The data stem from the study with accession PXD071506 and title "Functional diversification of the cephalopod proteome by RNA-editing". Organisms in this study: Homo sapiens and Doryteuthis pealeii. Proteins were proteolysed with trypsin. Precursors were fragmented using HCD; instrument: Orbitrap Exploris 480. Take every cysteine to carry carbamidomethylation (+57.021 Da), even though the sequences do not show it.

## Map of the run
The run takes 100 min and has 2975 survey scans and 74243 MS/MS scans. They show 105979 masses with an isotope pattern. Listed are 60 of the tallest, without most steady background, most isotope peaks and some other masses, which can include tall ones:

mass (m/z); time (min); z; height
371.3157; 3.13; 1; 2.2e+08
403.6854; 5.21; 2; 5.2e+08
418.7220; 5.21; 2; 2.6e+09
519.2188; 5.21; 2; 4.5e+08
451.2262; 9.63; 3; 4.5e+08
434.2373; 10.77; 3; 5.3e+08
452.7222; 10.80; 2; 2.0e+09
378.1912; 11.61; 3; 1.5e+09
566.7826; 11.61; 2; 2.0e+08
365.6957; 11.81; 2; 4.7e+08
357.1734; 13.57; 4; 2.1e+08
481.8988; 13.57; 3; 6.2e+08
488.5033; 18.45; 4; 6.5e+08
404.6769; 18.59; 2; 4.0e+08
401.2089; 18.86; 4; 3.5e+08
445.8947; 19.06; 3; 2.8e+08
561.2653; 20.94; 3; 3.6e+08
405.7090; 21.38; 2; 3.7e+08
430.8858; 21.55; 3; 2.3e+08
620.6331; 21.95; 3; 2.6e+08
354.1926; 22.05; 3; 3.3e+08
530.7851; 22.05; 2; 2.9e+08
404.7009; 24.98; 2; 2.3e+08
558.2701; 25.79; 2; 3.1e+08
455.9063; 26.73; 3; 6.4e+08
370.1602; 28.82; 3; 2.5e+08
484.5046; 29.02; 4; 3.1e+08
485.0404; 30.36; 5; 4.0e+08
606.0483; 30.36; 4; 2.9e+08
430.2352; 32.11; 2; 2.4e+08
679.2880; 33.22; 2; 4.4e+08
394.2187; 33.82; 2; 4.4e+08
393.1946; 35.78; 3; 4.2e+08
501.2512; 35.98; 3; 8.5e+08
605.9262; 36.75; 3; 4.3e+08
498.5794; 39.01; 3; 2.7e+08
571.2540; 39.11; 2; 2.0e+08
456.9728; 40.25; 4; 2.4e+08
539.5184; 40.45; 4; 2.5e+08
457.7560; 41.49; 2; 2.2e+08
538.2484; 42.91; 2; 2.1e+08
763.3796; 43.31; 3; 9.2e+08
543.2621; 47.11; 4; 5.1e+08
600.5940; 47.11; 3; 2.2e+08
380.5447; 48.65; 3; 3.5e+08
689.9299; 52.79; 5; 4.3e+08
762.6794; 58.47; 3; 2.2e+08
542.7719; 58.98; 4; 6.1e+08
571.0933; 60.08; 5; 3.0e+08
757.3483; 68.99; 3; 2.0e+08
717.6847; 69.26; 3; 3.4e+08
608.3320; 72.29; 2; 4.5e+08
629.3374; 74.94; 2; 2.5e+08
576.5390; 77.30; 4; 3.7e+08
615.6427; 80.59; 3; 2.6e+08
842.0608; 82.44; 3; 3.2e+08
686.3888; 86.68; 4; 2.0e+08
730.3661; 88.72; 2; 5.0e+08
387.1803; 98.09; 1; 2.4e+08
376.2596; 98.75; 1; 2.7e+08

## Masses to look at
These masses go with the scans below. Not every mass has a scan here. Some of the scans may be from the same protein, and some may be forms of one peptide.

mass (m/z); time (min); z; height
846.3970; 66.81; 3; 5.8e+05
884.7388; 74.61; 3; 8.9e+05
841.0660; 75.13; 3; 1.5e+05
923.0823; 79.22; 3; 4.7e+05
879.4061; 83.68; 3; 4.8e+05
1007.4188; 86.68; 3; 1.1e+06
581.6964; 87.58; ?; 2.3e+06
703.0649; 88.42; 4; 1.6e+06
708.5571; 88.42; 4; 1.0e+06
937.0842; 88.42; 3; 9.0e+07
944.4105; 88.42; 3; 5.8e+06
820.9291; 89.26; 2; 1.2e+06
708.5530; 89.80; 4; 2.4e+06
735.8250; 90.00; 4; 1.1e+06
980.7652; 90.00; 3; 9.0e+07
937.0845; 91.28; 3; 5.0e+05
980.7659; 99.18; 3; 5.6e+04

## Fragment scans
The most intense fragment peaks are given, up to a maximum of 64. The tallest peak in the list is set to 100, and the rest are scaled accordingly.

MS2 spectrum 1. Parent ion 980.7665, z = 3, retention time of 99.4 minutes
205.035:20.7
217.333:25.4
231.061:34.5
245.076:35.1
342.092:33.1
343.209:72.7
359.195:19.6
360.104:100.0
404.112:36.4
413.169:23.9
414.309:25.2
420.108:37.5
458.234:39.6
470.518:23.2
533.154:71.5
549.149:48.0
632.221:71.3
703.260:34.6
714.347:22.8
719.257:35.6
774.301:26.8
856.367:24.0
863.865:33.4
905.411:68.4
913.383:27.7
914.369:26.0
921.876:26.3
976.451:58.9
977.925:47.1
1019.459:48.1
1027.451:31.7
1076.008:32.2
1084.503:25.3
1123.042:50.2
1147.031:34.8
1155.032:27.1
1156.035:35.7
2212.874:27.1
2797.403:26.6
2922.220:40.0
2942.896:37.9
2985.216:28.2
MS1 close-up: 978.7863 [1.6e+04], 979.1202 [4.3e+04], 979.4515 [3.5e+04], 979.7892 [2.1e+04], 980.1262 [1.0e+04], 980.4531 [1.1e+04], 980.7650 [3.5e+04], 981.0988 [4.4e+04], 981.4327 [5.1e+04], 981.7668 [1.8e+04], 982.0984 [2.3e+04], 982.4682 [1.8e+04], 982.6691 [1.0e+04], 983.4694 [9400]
Labelled peaks:
- 360.104: internal-DDE
- 343.209: y3
- 533.154: b4
- 632.221: b5
- 905.411: y9
- 976.451: y10
- 1123.042: y23-CH4SO²⁺
- 977.925: y19²⁺
- 458.234: y4
- 404.112: b3
- 703.260: b6
- 863.865: y17²⁺
- 342.092: internal-DDE-H2O
- 1027.451: y20²⁺
- 1155.032: y23²⁺
- 774.301: b7
Rank 1: [Acetyl]-MDDEVAALVIDNGSGM[Oxidation]CKAGFAGDDAPR - 90%
From: Beta actin (A4D0I0, Doryteuthis pealeii)

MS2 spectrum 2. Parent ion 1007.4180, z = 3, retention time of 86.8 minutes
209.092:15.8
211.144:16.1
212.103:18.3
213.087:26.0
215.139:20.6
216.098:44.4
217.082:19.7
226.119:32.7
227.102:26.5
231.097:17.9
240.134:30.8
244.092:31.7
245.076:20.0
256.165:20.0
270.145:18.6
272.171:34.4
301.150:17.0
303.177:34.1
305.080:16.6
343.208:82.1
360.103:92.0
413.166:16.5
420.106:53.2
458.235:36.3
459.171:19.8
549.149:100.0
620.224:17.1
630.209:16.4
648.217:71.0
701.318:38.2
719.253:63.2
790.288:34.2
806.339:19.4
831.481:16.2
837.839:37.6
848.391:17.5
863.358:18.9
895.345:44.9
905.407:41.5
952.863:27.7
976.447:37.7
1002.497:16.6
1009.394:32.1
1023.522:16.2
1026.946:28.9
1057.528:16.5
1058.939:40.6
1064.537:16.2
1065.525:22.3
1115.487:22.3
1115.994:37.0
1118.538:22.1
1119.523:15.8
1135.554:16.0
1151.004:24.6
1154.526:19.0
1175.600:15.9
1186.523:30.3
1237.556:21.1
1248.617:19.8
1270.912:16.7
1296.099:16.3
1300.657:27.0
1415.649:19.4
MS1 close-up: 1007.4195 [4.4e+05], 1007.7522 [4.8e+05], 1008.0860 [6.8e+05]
Relative to scan 1, the neutral mass is about 79.95 Da heavier. Recurring here: that scan's y3, y4, y9 and y10.
Labelled peaks:
- 549.149: b4
- 360.103: internal-DDE
- 343.208: y3
- 648.217: b5
- 719.253: b6
- 420.106: b3
- 905.407: y9
- 701.318: y7
- 976.447: y10
- 458.235: y4
- 272.171: y2
- 790.288: b7
- 244.092: internal-AGD
- 256.165: internal-AAL
- 459.171: internal-DDEV
- 848.391: y8
- 620.224: a5
- 305.080: b2
- 630.209: b5-H2O
Rank 1: [Acetyl]-M[Oxidation]DDEVAALVIDNGS[Phospho]GMCKAGFAGDDAPR - 90%
From: Beta actin (A4D0I0, Doryteuthis pealeii)

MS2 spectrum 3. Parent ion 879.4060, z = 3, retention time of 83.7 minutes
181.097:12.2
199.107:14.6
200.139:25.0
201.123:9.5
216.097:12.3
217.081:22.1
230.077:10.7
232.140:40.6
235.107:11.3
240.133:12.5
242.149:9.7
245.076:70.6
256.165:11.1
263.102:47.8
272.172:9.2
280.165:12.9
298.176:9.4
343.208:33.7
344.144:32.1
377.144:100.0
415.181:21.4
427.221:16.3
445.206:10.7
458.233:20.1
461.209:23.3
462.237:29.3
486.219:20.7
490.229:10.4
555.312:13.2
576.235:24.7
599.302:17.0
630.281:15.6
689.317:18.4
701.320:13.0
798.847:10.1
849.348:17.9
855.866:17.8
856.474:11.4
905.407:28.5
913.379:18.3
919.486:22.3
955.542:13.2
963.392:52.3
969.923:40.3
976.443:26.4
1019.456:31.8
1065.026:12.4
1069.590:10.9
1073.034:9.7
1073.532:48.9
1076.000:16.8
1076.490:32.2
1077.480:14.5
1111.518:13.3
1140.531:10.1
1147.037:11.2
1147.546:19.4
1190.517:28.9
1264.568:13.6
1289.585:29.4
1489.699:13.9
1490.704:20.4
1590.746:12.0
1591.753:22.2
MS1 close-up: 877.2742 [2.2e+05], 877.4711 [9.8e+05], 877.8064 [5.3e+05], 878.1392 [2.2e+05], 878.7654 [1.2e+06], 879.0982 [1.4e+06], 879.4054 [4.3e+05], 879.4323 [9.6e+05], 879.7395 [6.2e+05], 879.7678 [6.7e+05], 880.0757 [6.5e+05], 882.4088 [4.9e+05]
Relative to scan 1, the neutral mass is about 304.08 Da lighter. Recurring here: that scan's y3, y4, y9 and y10.
Labelled peaks:
- 245.076: b2
- 969.923: y19²⁺
- 343.208: y3
- 344.144: b3
- 1019.456: y20²⁺
- 905.407: y9
- 976.443: y10
- 217.081: a2
- 415.181: b4
- 486.219: b5
- 458.233: y4
- 1147.546: y23²⁺ M+1
- 913.379: y18²⁺
- 855.866: y17²⁺
- 599.302: b6
- 1076.000: y21²⁺
- 630.281: y6
- 1264.568: y12
- 1111.518: y22²⁺
- 701.320: y7
- 1147.037: y23²⁺
- 256.165: internal-AAL
- 798.847: y16²⁺
- 242.149: internal-VAA
- 272.172: y2
Rank 1: DEVAALVIDNGSGMCKAGFAGDDAPR - 99%
From: Beta actin (A4D0I0, Doryteuthis pealeii)

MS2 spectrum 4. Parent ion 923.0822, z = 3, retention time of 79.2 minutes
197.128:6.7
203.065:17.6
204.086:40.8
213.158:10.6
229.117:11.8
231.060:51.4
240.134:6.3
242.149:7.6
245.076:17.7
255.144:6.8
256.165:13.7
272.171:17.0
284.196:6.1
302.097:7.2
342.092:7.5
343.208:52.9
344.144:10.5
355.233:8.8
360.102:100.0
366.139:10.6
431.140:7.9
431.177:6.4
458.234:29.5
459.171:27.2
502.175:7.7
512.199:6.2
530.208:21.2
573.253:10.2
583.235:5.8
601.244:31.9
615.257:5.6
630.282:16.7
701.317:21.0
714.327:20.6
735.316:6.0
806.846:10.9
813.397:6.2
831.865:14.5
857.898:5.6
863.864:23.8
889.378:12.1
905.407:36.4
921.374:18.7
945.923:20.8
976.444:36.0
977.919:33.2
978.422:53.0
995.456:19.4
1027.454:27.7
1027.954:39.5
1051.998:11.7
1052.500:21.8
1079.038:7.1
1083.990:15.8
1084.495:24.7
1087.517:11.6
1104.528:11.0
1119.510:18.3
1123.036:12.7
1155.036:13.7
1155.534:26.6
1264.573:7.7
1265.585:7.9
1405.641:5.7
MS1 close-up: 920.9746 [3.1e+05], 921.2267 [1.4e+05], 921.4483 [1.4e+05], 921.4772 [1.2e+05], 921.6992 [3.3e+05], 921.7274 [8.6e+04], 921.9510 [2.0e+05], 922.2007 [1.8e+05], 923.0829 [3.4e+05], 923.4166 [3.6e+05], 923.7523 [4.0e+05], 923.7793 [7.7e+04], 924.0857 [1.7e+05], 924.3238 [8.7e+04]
Against scan 3, this peptide measures about 131.03 Da heavier. Recurring here: scan 3's y2, y3, y4, y6, y7, y9, y10 and y12. Moved by the same mass, divided by the ion's charge: scan 3's y17²⁺ to 921.374 (y18²⁺ here).
Labelled peaks:
- 360.102: b3
- 978.422: y19²⁺ M+1
- 343.208: y3
- 231.060: b2
- 1027.954: y20²⁺ M+1
- 905.407: y9
- 976.444: y10
- 977.919: y19²⁺
- 601.244: b6
- 458.234: y4
- 1027.454: y20²⁺
- 459.171: b4
- 1155.534: y23²⁺ M+1
- 1084.495: y21²⁺ M+1
- 863.864: y17²⁺
- 1052.500: y21-CH4SO²⁺ M+1
- 530.208: b5
- 701.317: y7
- 945.923: y19-CH4SO²⁺
- 714.327: b7
- 995.456: y20-CH4SO²⁺
- 921.374: y18²⁺
- 1119.510: y22²⁺
- 245.076: internal-DE
- 203.065: a2
- 272.171: y2
- 630.282: y6
- 1083.990: y21²⁺
- 831.865: y17-CH4SO²⁺
- 1155.036: y23²⁺
- 256.165: internal-AAL
- 1123.036: y23-CH4SO²⁺
- 889.378: y18-CH4SO²⁺
- 229.117: internal-EV
- 1051.998: y21-CH4SO²⁺
- 1087.517: y11-NH3
- 806.846: y16²⁺
- 213.158: internal-LV
- 344.144: internal-DEV
- 573.253: a6
- 355.233: internal-VAAL
- 1265.585: y12 M+1
- 1264.573: y12
- 242.149: internal-VAA
- 342.092: b3-H2O
- 302.097: internal-DDA
- 255.144: y2-NH3
- 431.177: a4
- 512.199: b5-H2O
- 813.397: b8
- 284.196: internal-ALV
- 583.235: b6-H2O
Rank 1: DDEVAALVIDNGSGM[Oxidation]CKAGFAGDDAPR - 99%
From: Beta actin (A4D0I0, Doryteuthis pealeii)

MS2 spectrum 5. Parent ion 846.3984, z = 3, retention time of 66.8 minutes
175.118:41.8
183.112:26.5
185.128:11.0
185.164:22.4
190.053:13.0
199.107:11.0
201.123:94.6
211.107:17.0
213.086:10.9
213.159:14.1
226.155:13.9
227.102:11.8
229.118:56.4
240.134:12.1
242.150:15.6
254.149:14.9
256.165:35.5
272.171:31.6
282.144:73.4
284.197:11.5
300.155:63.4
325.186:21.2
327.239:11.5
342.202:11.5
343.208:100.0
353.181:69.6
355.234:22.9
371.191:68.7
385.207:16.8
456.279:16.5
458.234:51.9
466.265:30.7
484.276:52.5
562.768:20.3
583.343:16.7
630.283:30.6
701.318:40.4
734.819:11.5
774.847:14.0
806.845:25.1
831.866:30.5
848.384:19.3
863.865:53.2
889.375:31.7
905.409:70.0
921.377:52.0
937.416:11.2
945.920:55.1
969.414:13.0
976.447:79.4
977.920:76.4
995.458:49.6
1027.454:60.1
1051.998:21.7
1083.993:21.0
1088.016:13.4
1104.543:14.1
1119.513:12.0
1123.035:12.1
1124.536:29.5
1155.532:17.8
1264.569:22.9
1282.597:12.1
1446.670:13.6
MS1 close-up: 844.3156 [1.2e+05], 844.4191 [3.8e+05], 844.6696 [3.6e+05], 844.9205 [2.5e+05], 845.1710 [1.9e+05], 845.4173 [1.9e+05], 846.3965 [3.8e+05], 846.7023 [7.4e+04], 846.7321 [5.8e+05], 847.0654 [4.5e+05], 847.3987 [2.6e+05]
Against scan 4, the neutral mass is about 230.05 Da lighter. The peaks in common include that scan's y12, y16²⁺, y17²⁺, y18²⁺, y19²⁺, y20²⁺, y21²⁺ and y22²⁺. Shifted by that mass: that scan's b4 to 229.118 (b2 here), b5 to 300.155 (b3 here), b6 to 371.191 (b4 here), b7 to 484.276 (b5 here), b8 to 583.343 (b6 here).
Labelled peaks:
- 343.208: y3
- 201.123: a2
- 976.447: y10
- 977.920: y19²⁺
- 282.144: b3-H2O
- 905.409: y9
- 353.181: b4-H2O
- 371.191: b4
- 300.155: b3
- 1027.454: y20²⁺
- 229.118: b2
- 945.920: y19-CH4SO²⁺
- 863.865: y17²⁺
- 484.276: b5
- 921.377: y18²⁺
- 458.234: y4
- 995.458: y20-CH4SO²⁺
- 175.118: y1
- 701.318: y7
- 256.165: internal-AAL
- 889.375: y18-CH4SO²⁺
- 272.171: y2
- 466.265: b5-H2O
- 630.283: y6
- 831.866: y17-CH4SO²⁺
- 806.845: y16²⁺
- 355.234: internal-VAAL
- 1264.569: y12
- 185.164: internal-LV-CO
- 1051.998: y21-CH4SO²⁺
- 1083.993: y21²⁺
- 848.384: y8
- 211.107: b2-H2O
- 583.343: b6
- 456.279: a5
- 242.150: internal-VAA
- 213.159: internal-LV
- 1104.543: y11
- 774.847: y16-CH4SO²⁺
- 969.414: y19-NH3²⁺
- 1119.513: y22²⁺
- 284.197: internal-ALV
- 734.819: y14²⁺
- 185.128: internal-AL
Rank 1: EVAALVIDNGSGM[Oxidation]CKAGFAGDDAPR - 99%
From: Beta actin (A4D0I0, Doryteuthis pealeii)

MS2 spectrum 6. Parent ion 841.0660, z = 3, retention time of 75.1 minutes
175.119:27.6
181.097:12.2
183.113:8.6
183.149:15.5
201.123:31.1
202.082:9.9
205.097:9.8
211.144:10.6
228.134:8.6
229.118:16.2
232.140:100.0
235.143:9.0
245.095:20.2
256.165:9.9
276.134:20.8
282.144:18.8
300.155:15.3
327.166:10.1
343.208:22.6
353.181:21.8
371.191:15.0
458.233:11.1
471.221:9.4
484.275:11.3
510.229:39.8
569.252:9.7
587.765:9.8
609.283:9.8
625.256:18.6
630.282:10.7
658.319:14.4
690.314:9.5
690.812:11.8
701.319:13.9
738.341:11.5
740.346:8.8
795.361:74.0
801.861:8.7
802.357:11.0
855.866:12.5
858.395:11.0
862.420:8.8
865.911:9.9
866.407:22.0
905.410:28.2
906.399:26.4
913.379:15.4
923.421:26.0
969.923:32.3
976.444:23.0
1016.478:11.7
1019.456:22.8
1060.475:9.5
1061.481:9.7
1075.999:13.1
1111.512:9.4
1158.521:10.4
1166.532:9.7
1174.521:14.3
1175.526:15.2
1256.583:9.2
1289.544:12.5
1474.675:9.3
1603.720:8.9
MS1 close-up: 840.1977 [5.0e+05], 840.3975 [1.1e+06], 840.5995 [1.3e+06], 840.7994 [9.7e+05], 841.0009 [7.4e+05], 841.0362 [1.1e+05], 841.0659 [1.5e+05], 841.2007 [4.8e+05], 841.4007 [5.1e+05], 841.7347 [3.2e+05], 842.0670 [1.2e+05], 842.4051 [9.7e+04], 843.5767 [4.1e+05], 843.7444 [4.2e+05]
Compared with scan 5, the neutral mass is about 16.00 Da lighter. Recurring here: that scan's b5, y1, y3, y4, y6, y7, y9 and y10. Shifted by that mass, divided by the ion's charge: scan 5's y17²⁺ to 855.866, y18²⁺ to 913.379, y19²⁺ to 969.923, y20²⁺ to 1019.456, y21²⁺ to 1075.999.
Labelled peaks:
- 969.923: y19²⁺
- 201.123: a2
- 905.410: y9
- 175.119: y1
- 976.444: y10
- 1019.456: y20²⁺
- 343.208: y3
- 353.181: b4-H2O
- 276.134: internal-AGF
- 282.144: b3-H2O
- 229.118: b2
- 913.379: y18²⁺
- 300.155: b3
- 371.191: b4
- 701.319: y7
- 1075.999: y21²⁺
- 855.866: y17²⁺
- 484.275: b5
- 458.233: y4
- 630.282: y6
- 202.082: internal-GSG
- 256.165: internal-AAL
- 1111.512: y22²⁺
Rank 1: EVAALVIDNGSGMCKAGFAGDDAPR - 99%
From: Beta actin (A4D0I0, Doryteuthis pealeii)

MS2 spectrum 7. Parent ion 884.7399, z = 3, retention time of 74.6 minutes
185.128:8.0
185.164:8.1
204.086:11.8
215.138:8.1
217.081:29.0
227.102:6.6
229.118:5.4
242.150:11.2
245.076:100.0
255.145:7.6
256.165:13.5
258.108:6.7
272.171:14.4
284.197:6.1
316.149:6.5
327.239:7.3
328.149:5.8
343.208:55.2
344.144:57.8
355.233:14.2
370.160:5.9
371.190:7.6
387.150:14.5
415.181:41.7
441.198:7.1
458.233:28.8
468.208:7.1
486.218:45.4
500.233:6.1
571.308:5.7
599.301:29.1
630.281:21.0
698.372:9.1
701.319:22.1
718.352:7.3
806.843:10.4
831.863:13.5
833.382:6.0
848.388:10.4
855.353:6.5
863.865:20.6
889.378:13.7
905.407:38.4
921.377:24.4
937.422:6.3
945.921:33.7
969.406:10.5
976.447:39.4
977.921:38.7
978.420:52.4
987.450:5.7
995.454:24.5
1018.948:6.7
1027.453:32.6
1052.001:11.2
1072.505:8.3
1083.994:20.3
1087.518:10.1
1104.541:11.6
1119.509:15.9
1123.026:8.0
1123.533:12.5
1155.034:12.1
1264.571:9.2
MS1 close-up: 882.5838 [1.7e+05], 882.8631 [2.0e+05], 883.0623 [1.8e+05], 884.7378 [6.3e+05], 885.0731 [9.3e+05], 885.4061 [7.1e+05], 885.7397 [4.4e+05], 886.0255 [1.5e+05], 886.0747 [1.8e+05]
Against scan 3, this peptide measures about 16.00 Da heavier. Shared peaks include that scan's y2, y3, y4, y6, y7, y9, y10 and y12. Moved by the same mass, divided by the ion's charge: that scan's y16²⁺ to 806.843, y17²⁺ to 863.865, y18²⁺ to 921.377, y19²⁺ to 977.921, y20²⁺ to 1027.453.
Labelled peaks:
- 245.076: b2
- 344.144: b3
- 343.208: y3
- 978.420: y19²⁺ M+1
- 486.218: b5
- 415.181: b4
- 976.447: y10
- 977.921: y19²⁺
- 905.407: y9
- 945.921: y19-CH4SO²⁺
- 1027.453: y20²⁺
- 599.301: b6
- 217.081: a2
- 458.233: y4
- 995.454: y20-CH4SO²⁺
- 921.377: y18²⁺
- 701.319: y7
- 630.281: y6
- 863.865: y17²⁺
- 1083.994: y21²⁺
- 1119.509: y22²⁺
- 272.171: y2
- 355.233: internal-VAAL
- 889.378: y18-CH4SO²⁺
- 831.863: y17-CH4SO²⁺
- 256.165: internal-AAL
- 1123.533: y23-CH4SO²⁺ M+1
- 1155.034: y23²⁺
- 1104.541: y11
- 242.150: internal-VAA
- 1052.001: y21-CH4SO²⁺
- 969.406: y19-NH3²⁺
- 848.388: y8
- 806.843: y16²⁺
- 1087.518: y11-NH3
- 1264.571: y12
- 698.372: b7
- 1123.026: y23-CH4SO²⁺
- 185.128: internal-AL
- 371.190: internal-EVAA
- 255.145: y2-NH3
- 468.208: b5-H2O
- 1018.948: y20-NH3²⁺
- 855.353: y17-NH3²⁺
- 316.149: a3
- 284.197: internal-ALV
- 571.308: a6
- 229.118: internal-EV
Rank 1: DEVAALVIDNGSGM[Oxidation]CKAGFAGDDAPR - 99%
From: Beta actin (A4D0I0, Doryteuthis pealeii)

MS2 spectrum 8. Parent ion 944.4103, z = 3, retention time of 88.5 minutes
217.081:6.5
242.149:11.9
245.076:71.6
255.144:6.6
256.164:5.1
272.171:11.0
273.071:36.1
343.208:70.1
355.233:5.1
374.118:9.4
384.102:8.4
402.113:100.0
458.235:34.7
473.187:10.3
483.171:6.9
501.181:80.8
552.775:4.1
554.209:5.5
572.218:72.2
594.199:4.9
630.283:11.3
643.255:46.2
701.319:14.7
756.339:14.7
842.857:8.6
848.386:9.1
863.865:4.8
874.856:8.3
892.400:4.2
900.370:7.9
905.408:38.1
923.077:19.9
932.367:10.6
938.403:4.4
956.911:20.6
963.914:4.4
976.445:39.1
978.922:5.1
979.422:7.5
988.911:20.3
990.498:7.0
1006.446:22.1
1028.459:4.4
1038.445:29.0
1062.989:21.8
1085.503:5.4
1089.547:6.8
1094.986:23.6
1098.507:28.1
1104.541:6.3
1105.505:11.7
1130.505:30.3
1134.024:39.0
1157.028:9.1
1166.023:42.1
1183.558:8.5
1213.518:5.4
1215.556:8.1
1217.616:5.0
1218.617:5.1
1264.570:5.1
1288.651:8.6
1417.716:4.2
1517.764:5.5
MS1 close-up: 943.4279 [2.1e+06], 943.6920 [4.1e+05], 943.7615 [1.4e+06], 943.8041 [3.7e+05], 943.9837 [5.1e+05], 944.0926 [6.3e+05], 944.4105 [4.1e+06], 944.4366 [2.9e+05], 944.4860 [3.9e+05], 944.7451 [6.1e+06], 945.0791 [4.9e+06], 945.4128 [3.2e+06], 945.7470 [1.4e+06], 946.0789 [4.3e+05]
Against scan 4, this peptide measures about 63.98 Da heavier. The peaks in common include that scan's y2, y3, y4, y6, y7, y9, y10 and y12.
Labelled peaks:
- 343.208: y3
- 976.445: y10
- 905.408: y9
- 458.235: y4
- 701.319: y7
- 242.149: internal-VAA
- 630.283: y6
- 272.171: y2
- 848.386: y8
- 255.144: y2-NH3
- 1104.541: y11
- 1264.570: y12
- 256.164: internal-AAL
- 355.233: internal-VAAL
- 938.403: parent-H2O³⁺
- 552.775: y11²⁺
Rank 1: DDEVAALVIDNGS[Phospho]GMCKAGFAGDDAPR - 90%
From: Beta actin (A4D0I0, Doryteuthis pealeii)

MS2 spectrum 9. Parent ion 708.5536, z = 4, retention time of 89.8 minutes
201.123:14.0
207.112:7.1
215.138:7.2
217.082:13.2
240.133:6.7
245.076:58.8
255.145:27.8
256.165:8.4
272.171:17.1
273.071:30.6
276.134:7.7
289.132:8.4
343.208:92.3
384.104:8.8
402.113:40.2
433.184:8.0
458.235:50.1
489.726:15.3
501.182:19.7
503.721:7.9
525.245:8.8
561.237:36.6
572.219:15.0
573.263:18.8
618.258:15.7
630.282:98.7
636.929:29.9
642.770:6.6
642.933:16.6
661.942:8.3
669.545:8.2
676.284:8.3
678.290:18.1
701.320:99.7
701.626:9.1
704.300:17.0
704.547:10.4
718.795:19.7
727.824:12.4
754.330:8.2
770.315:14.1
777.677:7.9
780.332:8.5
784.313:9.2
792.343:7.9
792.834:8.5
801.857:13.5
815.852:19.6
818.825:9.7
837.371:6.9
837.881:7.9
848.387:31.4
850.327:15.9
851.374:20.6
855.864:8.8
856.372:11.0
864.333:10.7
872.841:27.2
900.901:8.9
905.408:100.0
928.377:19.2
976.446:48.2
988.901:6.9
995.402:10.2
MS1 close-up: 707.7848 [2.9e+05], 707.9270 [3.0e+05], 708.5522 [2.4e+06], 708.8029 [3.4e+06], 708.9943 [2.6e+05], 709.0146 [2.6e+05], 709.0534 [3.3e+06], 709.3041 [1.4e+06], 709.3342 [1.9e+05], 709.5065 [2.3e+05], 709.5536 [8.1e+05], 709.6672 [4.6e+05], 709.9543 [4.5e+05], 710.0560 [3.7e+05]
Same neutral mass as scan 8, at another charge. Shared peaks include that scan's y2, y3, y4, y6, y7, y8, y9 and y10.
Labelled peaks:
- 905.408: y9
- 701.320: y7
- 630.282: y6
- 343.208: y3
- 245.076: internal-DE
- 458.235: y4
- 976.446: y10
- 848.387: y8
- 255.145: y2-NH3
- 928.377: b17²⁺
- 573.263: y5
- 272.171: y2
- 704.300: parent-NH3⁴⁺
- 217.082: internal-DE-CO
- 704.547: parent-NH3⁴⁺ M+1
- 256.165: internal-AAL
- 289.132: internal-CK
- 276.134: internal-AGF
Rank 1: DDEVAALVIDNGS[Phospho]GMCKAGFAGDDAPR - 90%
From: Beta actin (A4D0I0, Doryteuthis pealeii)

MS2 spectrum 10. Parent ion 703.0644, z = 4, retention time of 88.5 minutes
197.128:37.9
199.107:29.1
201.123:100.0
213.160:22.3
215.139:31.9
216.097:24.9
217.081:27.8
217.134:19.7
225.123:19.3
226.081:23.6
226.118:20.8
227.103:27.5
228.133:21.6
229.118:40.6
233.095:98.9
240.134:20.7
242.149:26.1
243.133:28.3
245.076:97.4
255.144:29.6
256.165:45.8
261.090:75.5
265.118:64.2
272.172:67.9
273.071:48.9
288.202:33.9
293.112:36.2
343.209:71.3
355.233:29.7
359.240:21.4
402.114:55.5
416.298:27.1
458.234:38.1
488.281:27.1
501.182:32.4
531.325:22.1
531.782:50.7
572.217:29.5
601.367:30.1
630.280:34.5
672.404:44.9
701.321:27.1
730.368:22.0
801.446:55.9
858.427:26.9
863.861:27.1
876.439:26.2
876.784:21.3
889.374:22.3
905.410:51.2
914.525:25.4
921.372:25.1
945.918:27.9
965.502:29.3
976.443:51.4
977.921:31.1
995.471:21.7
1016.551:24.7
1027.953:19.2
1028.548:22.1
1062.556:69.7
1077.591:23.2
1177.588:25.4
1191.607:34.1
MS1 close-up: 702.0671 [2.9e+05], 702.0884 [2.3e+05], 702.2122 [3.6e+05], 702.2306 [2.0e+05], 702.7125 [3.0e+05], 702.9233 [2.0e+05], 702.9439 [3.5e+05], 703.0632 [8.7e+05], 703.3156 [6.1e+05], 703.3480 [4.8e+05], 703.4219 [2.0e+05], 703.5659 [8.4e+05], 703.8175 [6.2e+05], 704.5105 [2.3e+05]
Against scan 4, the neutral mass is about 42.00 Da heavier. Recurring here: that scan's y4, y6, y7, y9, y10, y17²⁺, y18²⁺ and y19²⁺. Moved by the same mass: scan 4's b2 to 273.071, b3 to 402.114, b4 to 501.182, b5 to 572.217.
Labelled peaks:
- 245.076: a2
- 343.209: y3
- 272.172: y2
- 402.114: b3
- 976.443: y10
- 905.410: y9
- 273.071: b2
- 256.165: internal-AAL
- 458.234: y4
- 630.280: y6
- 501.182: b4
- 977.921: y19²⁺
- 355.233: internal-VAAL
- 255.144: y2-NH3
- 572.217: b5
- 945.918: y19-CH4SO²⁺
- 701.321: y7
- 863.861: y17²⁺
- 242.149: internal-VAA
- 921.372: y18²⁺
- 889.374: y18-CH4SO²⁺
Rank 1: [Acetyl]-DDEVAALVIDNGSGM[Oxidation]CKAGFAGDDAPR - 99%
From: Beta actin (A4D0I0, Doryteuthis pealeii)

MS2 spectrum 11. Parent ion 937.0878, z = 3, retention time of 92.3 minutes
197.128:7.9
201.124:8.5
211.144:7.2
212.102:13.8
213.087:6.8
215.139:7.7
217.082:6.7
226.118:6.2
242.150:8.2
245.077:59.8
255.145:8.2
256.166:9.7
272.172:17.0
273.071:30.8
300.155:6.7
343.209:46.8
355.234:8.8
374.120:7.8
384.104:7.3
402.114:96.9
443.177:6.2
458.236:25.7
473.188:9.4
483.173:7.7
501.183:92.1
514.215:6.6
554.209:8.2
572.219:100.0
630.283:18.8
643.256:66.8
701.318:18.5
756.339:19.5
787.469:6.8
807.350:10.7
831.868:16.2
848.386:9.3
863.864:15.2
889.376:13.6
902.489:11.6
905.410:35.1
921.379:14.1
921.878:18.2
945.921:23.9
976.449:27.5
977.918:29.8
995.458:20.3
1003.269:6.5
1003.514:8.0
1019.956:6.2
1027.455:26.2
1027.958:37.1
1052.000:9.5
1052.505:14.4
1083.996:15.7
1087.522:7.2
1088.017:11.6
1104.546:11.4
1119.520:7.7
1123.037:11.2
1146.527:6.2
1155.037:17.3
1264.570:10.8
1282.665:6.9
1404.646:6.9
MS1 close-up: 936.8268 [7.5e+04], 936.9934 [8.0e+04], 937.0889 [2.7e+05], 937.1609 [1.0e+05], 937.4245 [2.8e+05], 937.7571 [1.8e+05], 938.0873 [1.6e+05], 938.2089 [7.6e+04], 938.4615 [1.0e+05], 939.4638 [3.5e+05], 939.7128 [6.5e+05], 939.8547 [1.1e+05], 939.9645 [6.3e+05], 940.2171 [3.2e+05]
Same neutral mass as scan 10, at another charge, but 4 min later. The peaks in common include that scan's y4, y6, y7, y9, y10, y17²⁺, y18²⁺ and y19²⁺.
Labelled peaks:
- 572.219: b5
- 402.114: b3
- 501.183: b4
- 643.256: b6
- 245.077: a2
- 343.209: y3
- 1027.958: y20²⁺ M+1
- 905.410: y9
- 273.071: b2
- 977.918: y19²⁺
- 976.449: y10
- 1027.455: y20²⁺
- 458.236: y4
- 945.921: y19-CH4SO²⁺
- 995.458: y20-CH4SO²⁺
- 756.339: b7
- 630.283: y6
- 701.318: y7
- 921.878: y18²⁺ M+1
- 1155.037: y23²⁺
- 272.172: y2
- 831.868: y17-CH4SO²⁺
- 1083.996: y21²⁺
- 863.864: y17²⁺
- 1052.505: y21-CH4SO²⁺ M+1
- 921.379: y18²⁺
- 889.376: y18-CH4SO²⁺
- 1104.546: y11
- 1123.037: y23-CH4SO²⁺
- 1264.570: y12
- 256.166: internal-AAL
- 1052.000: y21-CH4SO²⁺
- 473.188: a4
- 848.386: y8
- 355.234: internal-VAAL
- 242.150: internal-VAA
- 554.209: b5-H2O
- 255.145: y2-NH3
- 374.120: a3
- 483.173: b4-H2O
- 1119.520: y22²⁺
- 384.104: b3-H2O
- 1087.522: y11-NH3
- 300.155: internal-EVA
- 1146.527: y23-NH3²⁺
Rank 1: [Acetyl]-DDEVAALVIDNGSGM[Oxidation]CKAGFAGDDAPR - 99%
From: Beta actin (A4D0I0, Doryteuthis pealeii)

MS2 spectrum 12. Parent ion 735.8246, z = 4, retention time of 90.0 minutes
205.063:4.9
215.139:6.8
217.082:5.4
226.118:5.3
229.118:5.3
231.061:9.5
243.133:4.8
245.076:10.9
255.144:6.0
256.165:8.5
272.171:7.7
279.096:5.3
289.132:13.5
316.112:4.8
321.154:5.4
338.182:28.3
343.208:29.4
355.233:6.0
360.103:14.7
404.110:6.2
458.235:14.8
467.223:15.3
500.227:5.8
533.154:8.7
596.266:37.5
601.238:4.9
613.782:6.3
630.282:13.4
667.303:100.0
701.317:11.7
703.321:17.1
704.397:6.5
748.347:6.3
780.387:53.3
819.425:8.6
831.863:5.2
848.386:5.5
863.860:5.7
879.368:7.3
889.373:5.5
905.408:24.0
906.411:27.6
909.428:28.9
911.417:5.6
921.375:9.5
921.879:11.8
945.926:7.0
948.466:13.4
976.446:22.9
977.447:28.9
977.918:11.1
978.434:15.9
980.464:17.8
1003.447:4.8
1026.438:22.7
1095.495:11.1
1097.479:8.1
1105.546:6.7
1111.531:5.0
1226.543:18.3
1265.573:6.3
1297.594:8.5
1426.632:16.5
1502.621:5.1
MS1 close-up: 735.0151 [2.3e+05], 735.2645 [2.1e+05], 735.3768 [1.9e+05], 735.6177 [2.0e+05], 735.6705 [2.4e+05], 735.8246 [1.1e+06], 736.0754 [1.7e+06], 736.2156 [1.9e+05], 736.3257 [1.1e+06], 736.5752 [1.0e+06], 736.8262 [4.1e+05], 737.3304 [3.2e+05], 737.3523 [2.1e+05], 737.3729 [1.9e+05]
Same neutral mass as scan 1, at another charge, but 9 min earlier. Shared peaks include that scan's b3, b4, y3, y4, y9, y10, y17²⁺ and y19²⁺.
Labelled peaks:
- 343.208: y3
- 906.411: y9 M+1
- 905.408: y9
- 976.446: y10
- 458.235: y4
- 360.103: internal-DDE
- 630.282: y6
- 921.879: y18²⁺ M+1
- 701.317: y7
- 977.918: y19²⁺
- 921.375: y18²⁺
- 533.154: b4
- 256.165: internal-AAL
- 272.171: y2
- 945.926: y19-CH4SO²⁺
- 404.110: b3
- 355.233: internal-VAAL
- 255.144: y2-NH3
- 863.860: y17²⁺
- 889.373: y18-CH4SO²⁺
- 848.386: y8
- 831.863: y17-CH4SO²⁺
Rank 1: [Acetyl]-MDDEVAALVIDNGSGM[Oxidation]CKAGFAGDDAPR - 90%
From: Beta actin (A4D0I0, Doryteuthis pealeii)

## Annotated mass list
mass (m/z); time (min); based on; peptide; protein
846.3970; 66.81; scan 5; EVAALVIDNGSGM[Oxidation]CKAGFAGDDAPR; Beta actin (A4D0I0)
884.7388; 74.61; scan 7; DEVAALVIDNGSGM[Oxidation]CKAGFAGDDAPR; Beta actin (A4D0I0)
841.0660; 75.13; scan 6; EVAALVIDNGSGMCKAGFAGDDAPR; Beta actin (A4D0I0)
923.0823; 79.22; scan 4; DDEVAALVIDNGSGM[Oxidation]CKAGFAGDDAPR; Beta actin (A4D0I0)
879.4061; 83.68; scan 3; DEVAALVIDNGSGMCKAGFAGDDAPR; Beta actin (A4D0I0)
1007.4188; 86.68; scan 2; [Acetyl]-M[Oxidation]DDEVAALVIDNGS[Phospho]GMCKAGFAGDDAPR; Beta actin (A4D0I0)
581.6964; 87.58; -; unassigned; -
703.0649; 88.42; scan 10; [Acetyl]-DDEVAALVIDNGSGM[Oxidation]CKAGFAGDDAPR; Beta actin (A4D0I0)
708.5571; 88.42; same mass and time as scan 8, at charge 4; DDEVAALVIDNGS[Phospho]GMCKAGFAGDDAPR; Beta actin (A4D0I0)
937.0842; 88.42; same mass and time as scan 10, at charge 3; [Acetyl]-DDEVAALVIDNGSGM[Oxidation]CKAGFAGDDAPR; Beta actin (A4D0I0)
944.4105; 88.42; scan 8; DDEVAALVIDNGS[Phospho]GMCKAGFAGDDAPR; Beta actin (A4D0I0)
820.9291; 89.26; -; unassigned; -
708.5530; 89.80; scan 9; DDEVAALVIDNGS[Phospho]GMCKAGFAGDDAPR; Beta actin (A4D0I0)
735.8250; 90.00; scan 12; [Acetyl]-MDDEVAALVIDNGSGM[Oxidation]CKAGFAGDDAPR; Beta actin (A4D0I0)
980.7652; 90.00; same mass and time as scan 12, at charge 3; [Acetyl]-MDDEVAALVIDNGSGM[Oxidation]CKAGFAGDDAPR; Beta actin (A4D0I0)
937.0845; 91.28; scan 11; [Acetyl]-DDEVAALVIDNGSGM[Oxidation]CKAGFAGDDAPR; Beta actin (A4D0I0)
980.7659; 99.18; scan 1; [Acetyl]-MDDEVAALVIDNGSGM[Oxidation]CKAGFAGDDAPR; Beta actin (A4D0I0)

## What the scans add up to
- Scans 1, 2, 3, 4, 5, 6, 7, 8, 9, 10, 11 and 12: 4 peptides of Beta actin (A4D0I0, Doryteuthis pealeii). These scans cover residues 1-28 of its 375 residues.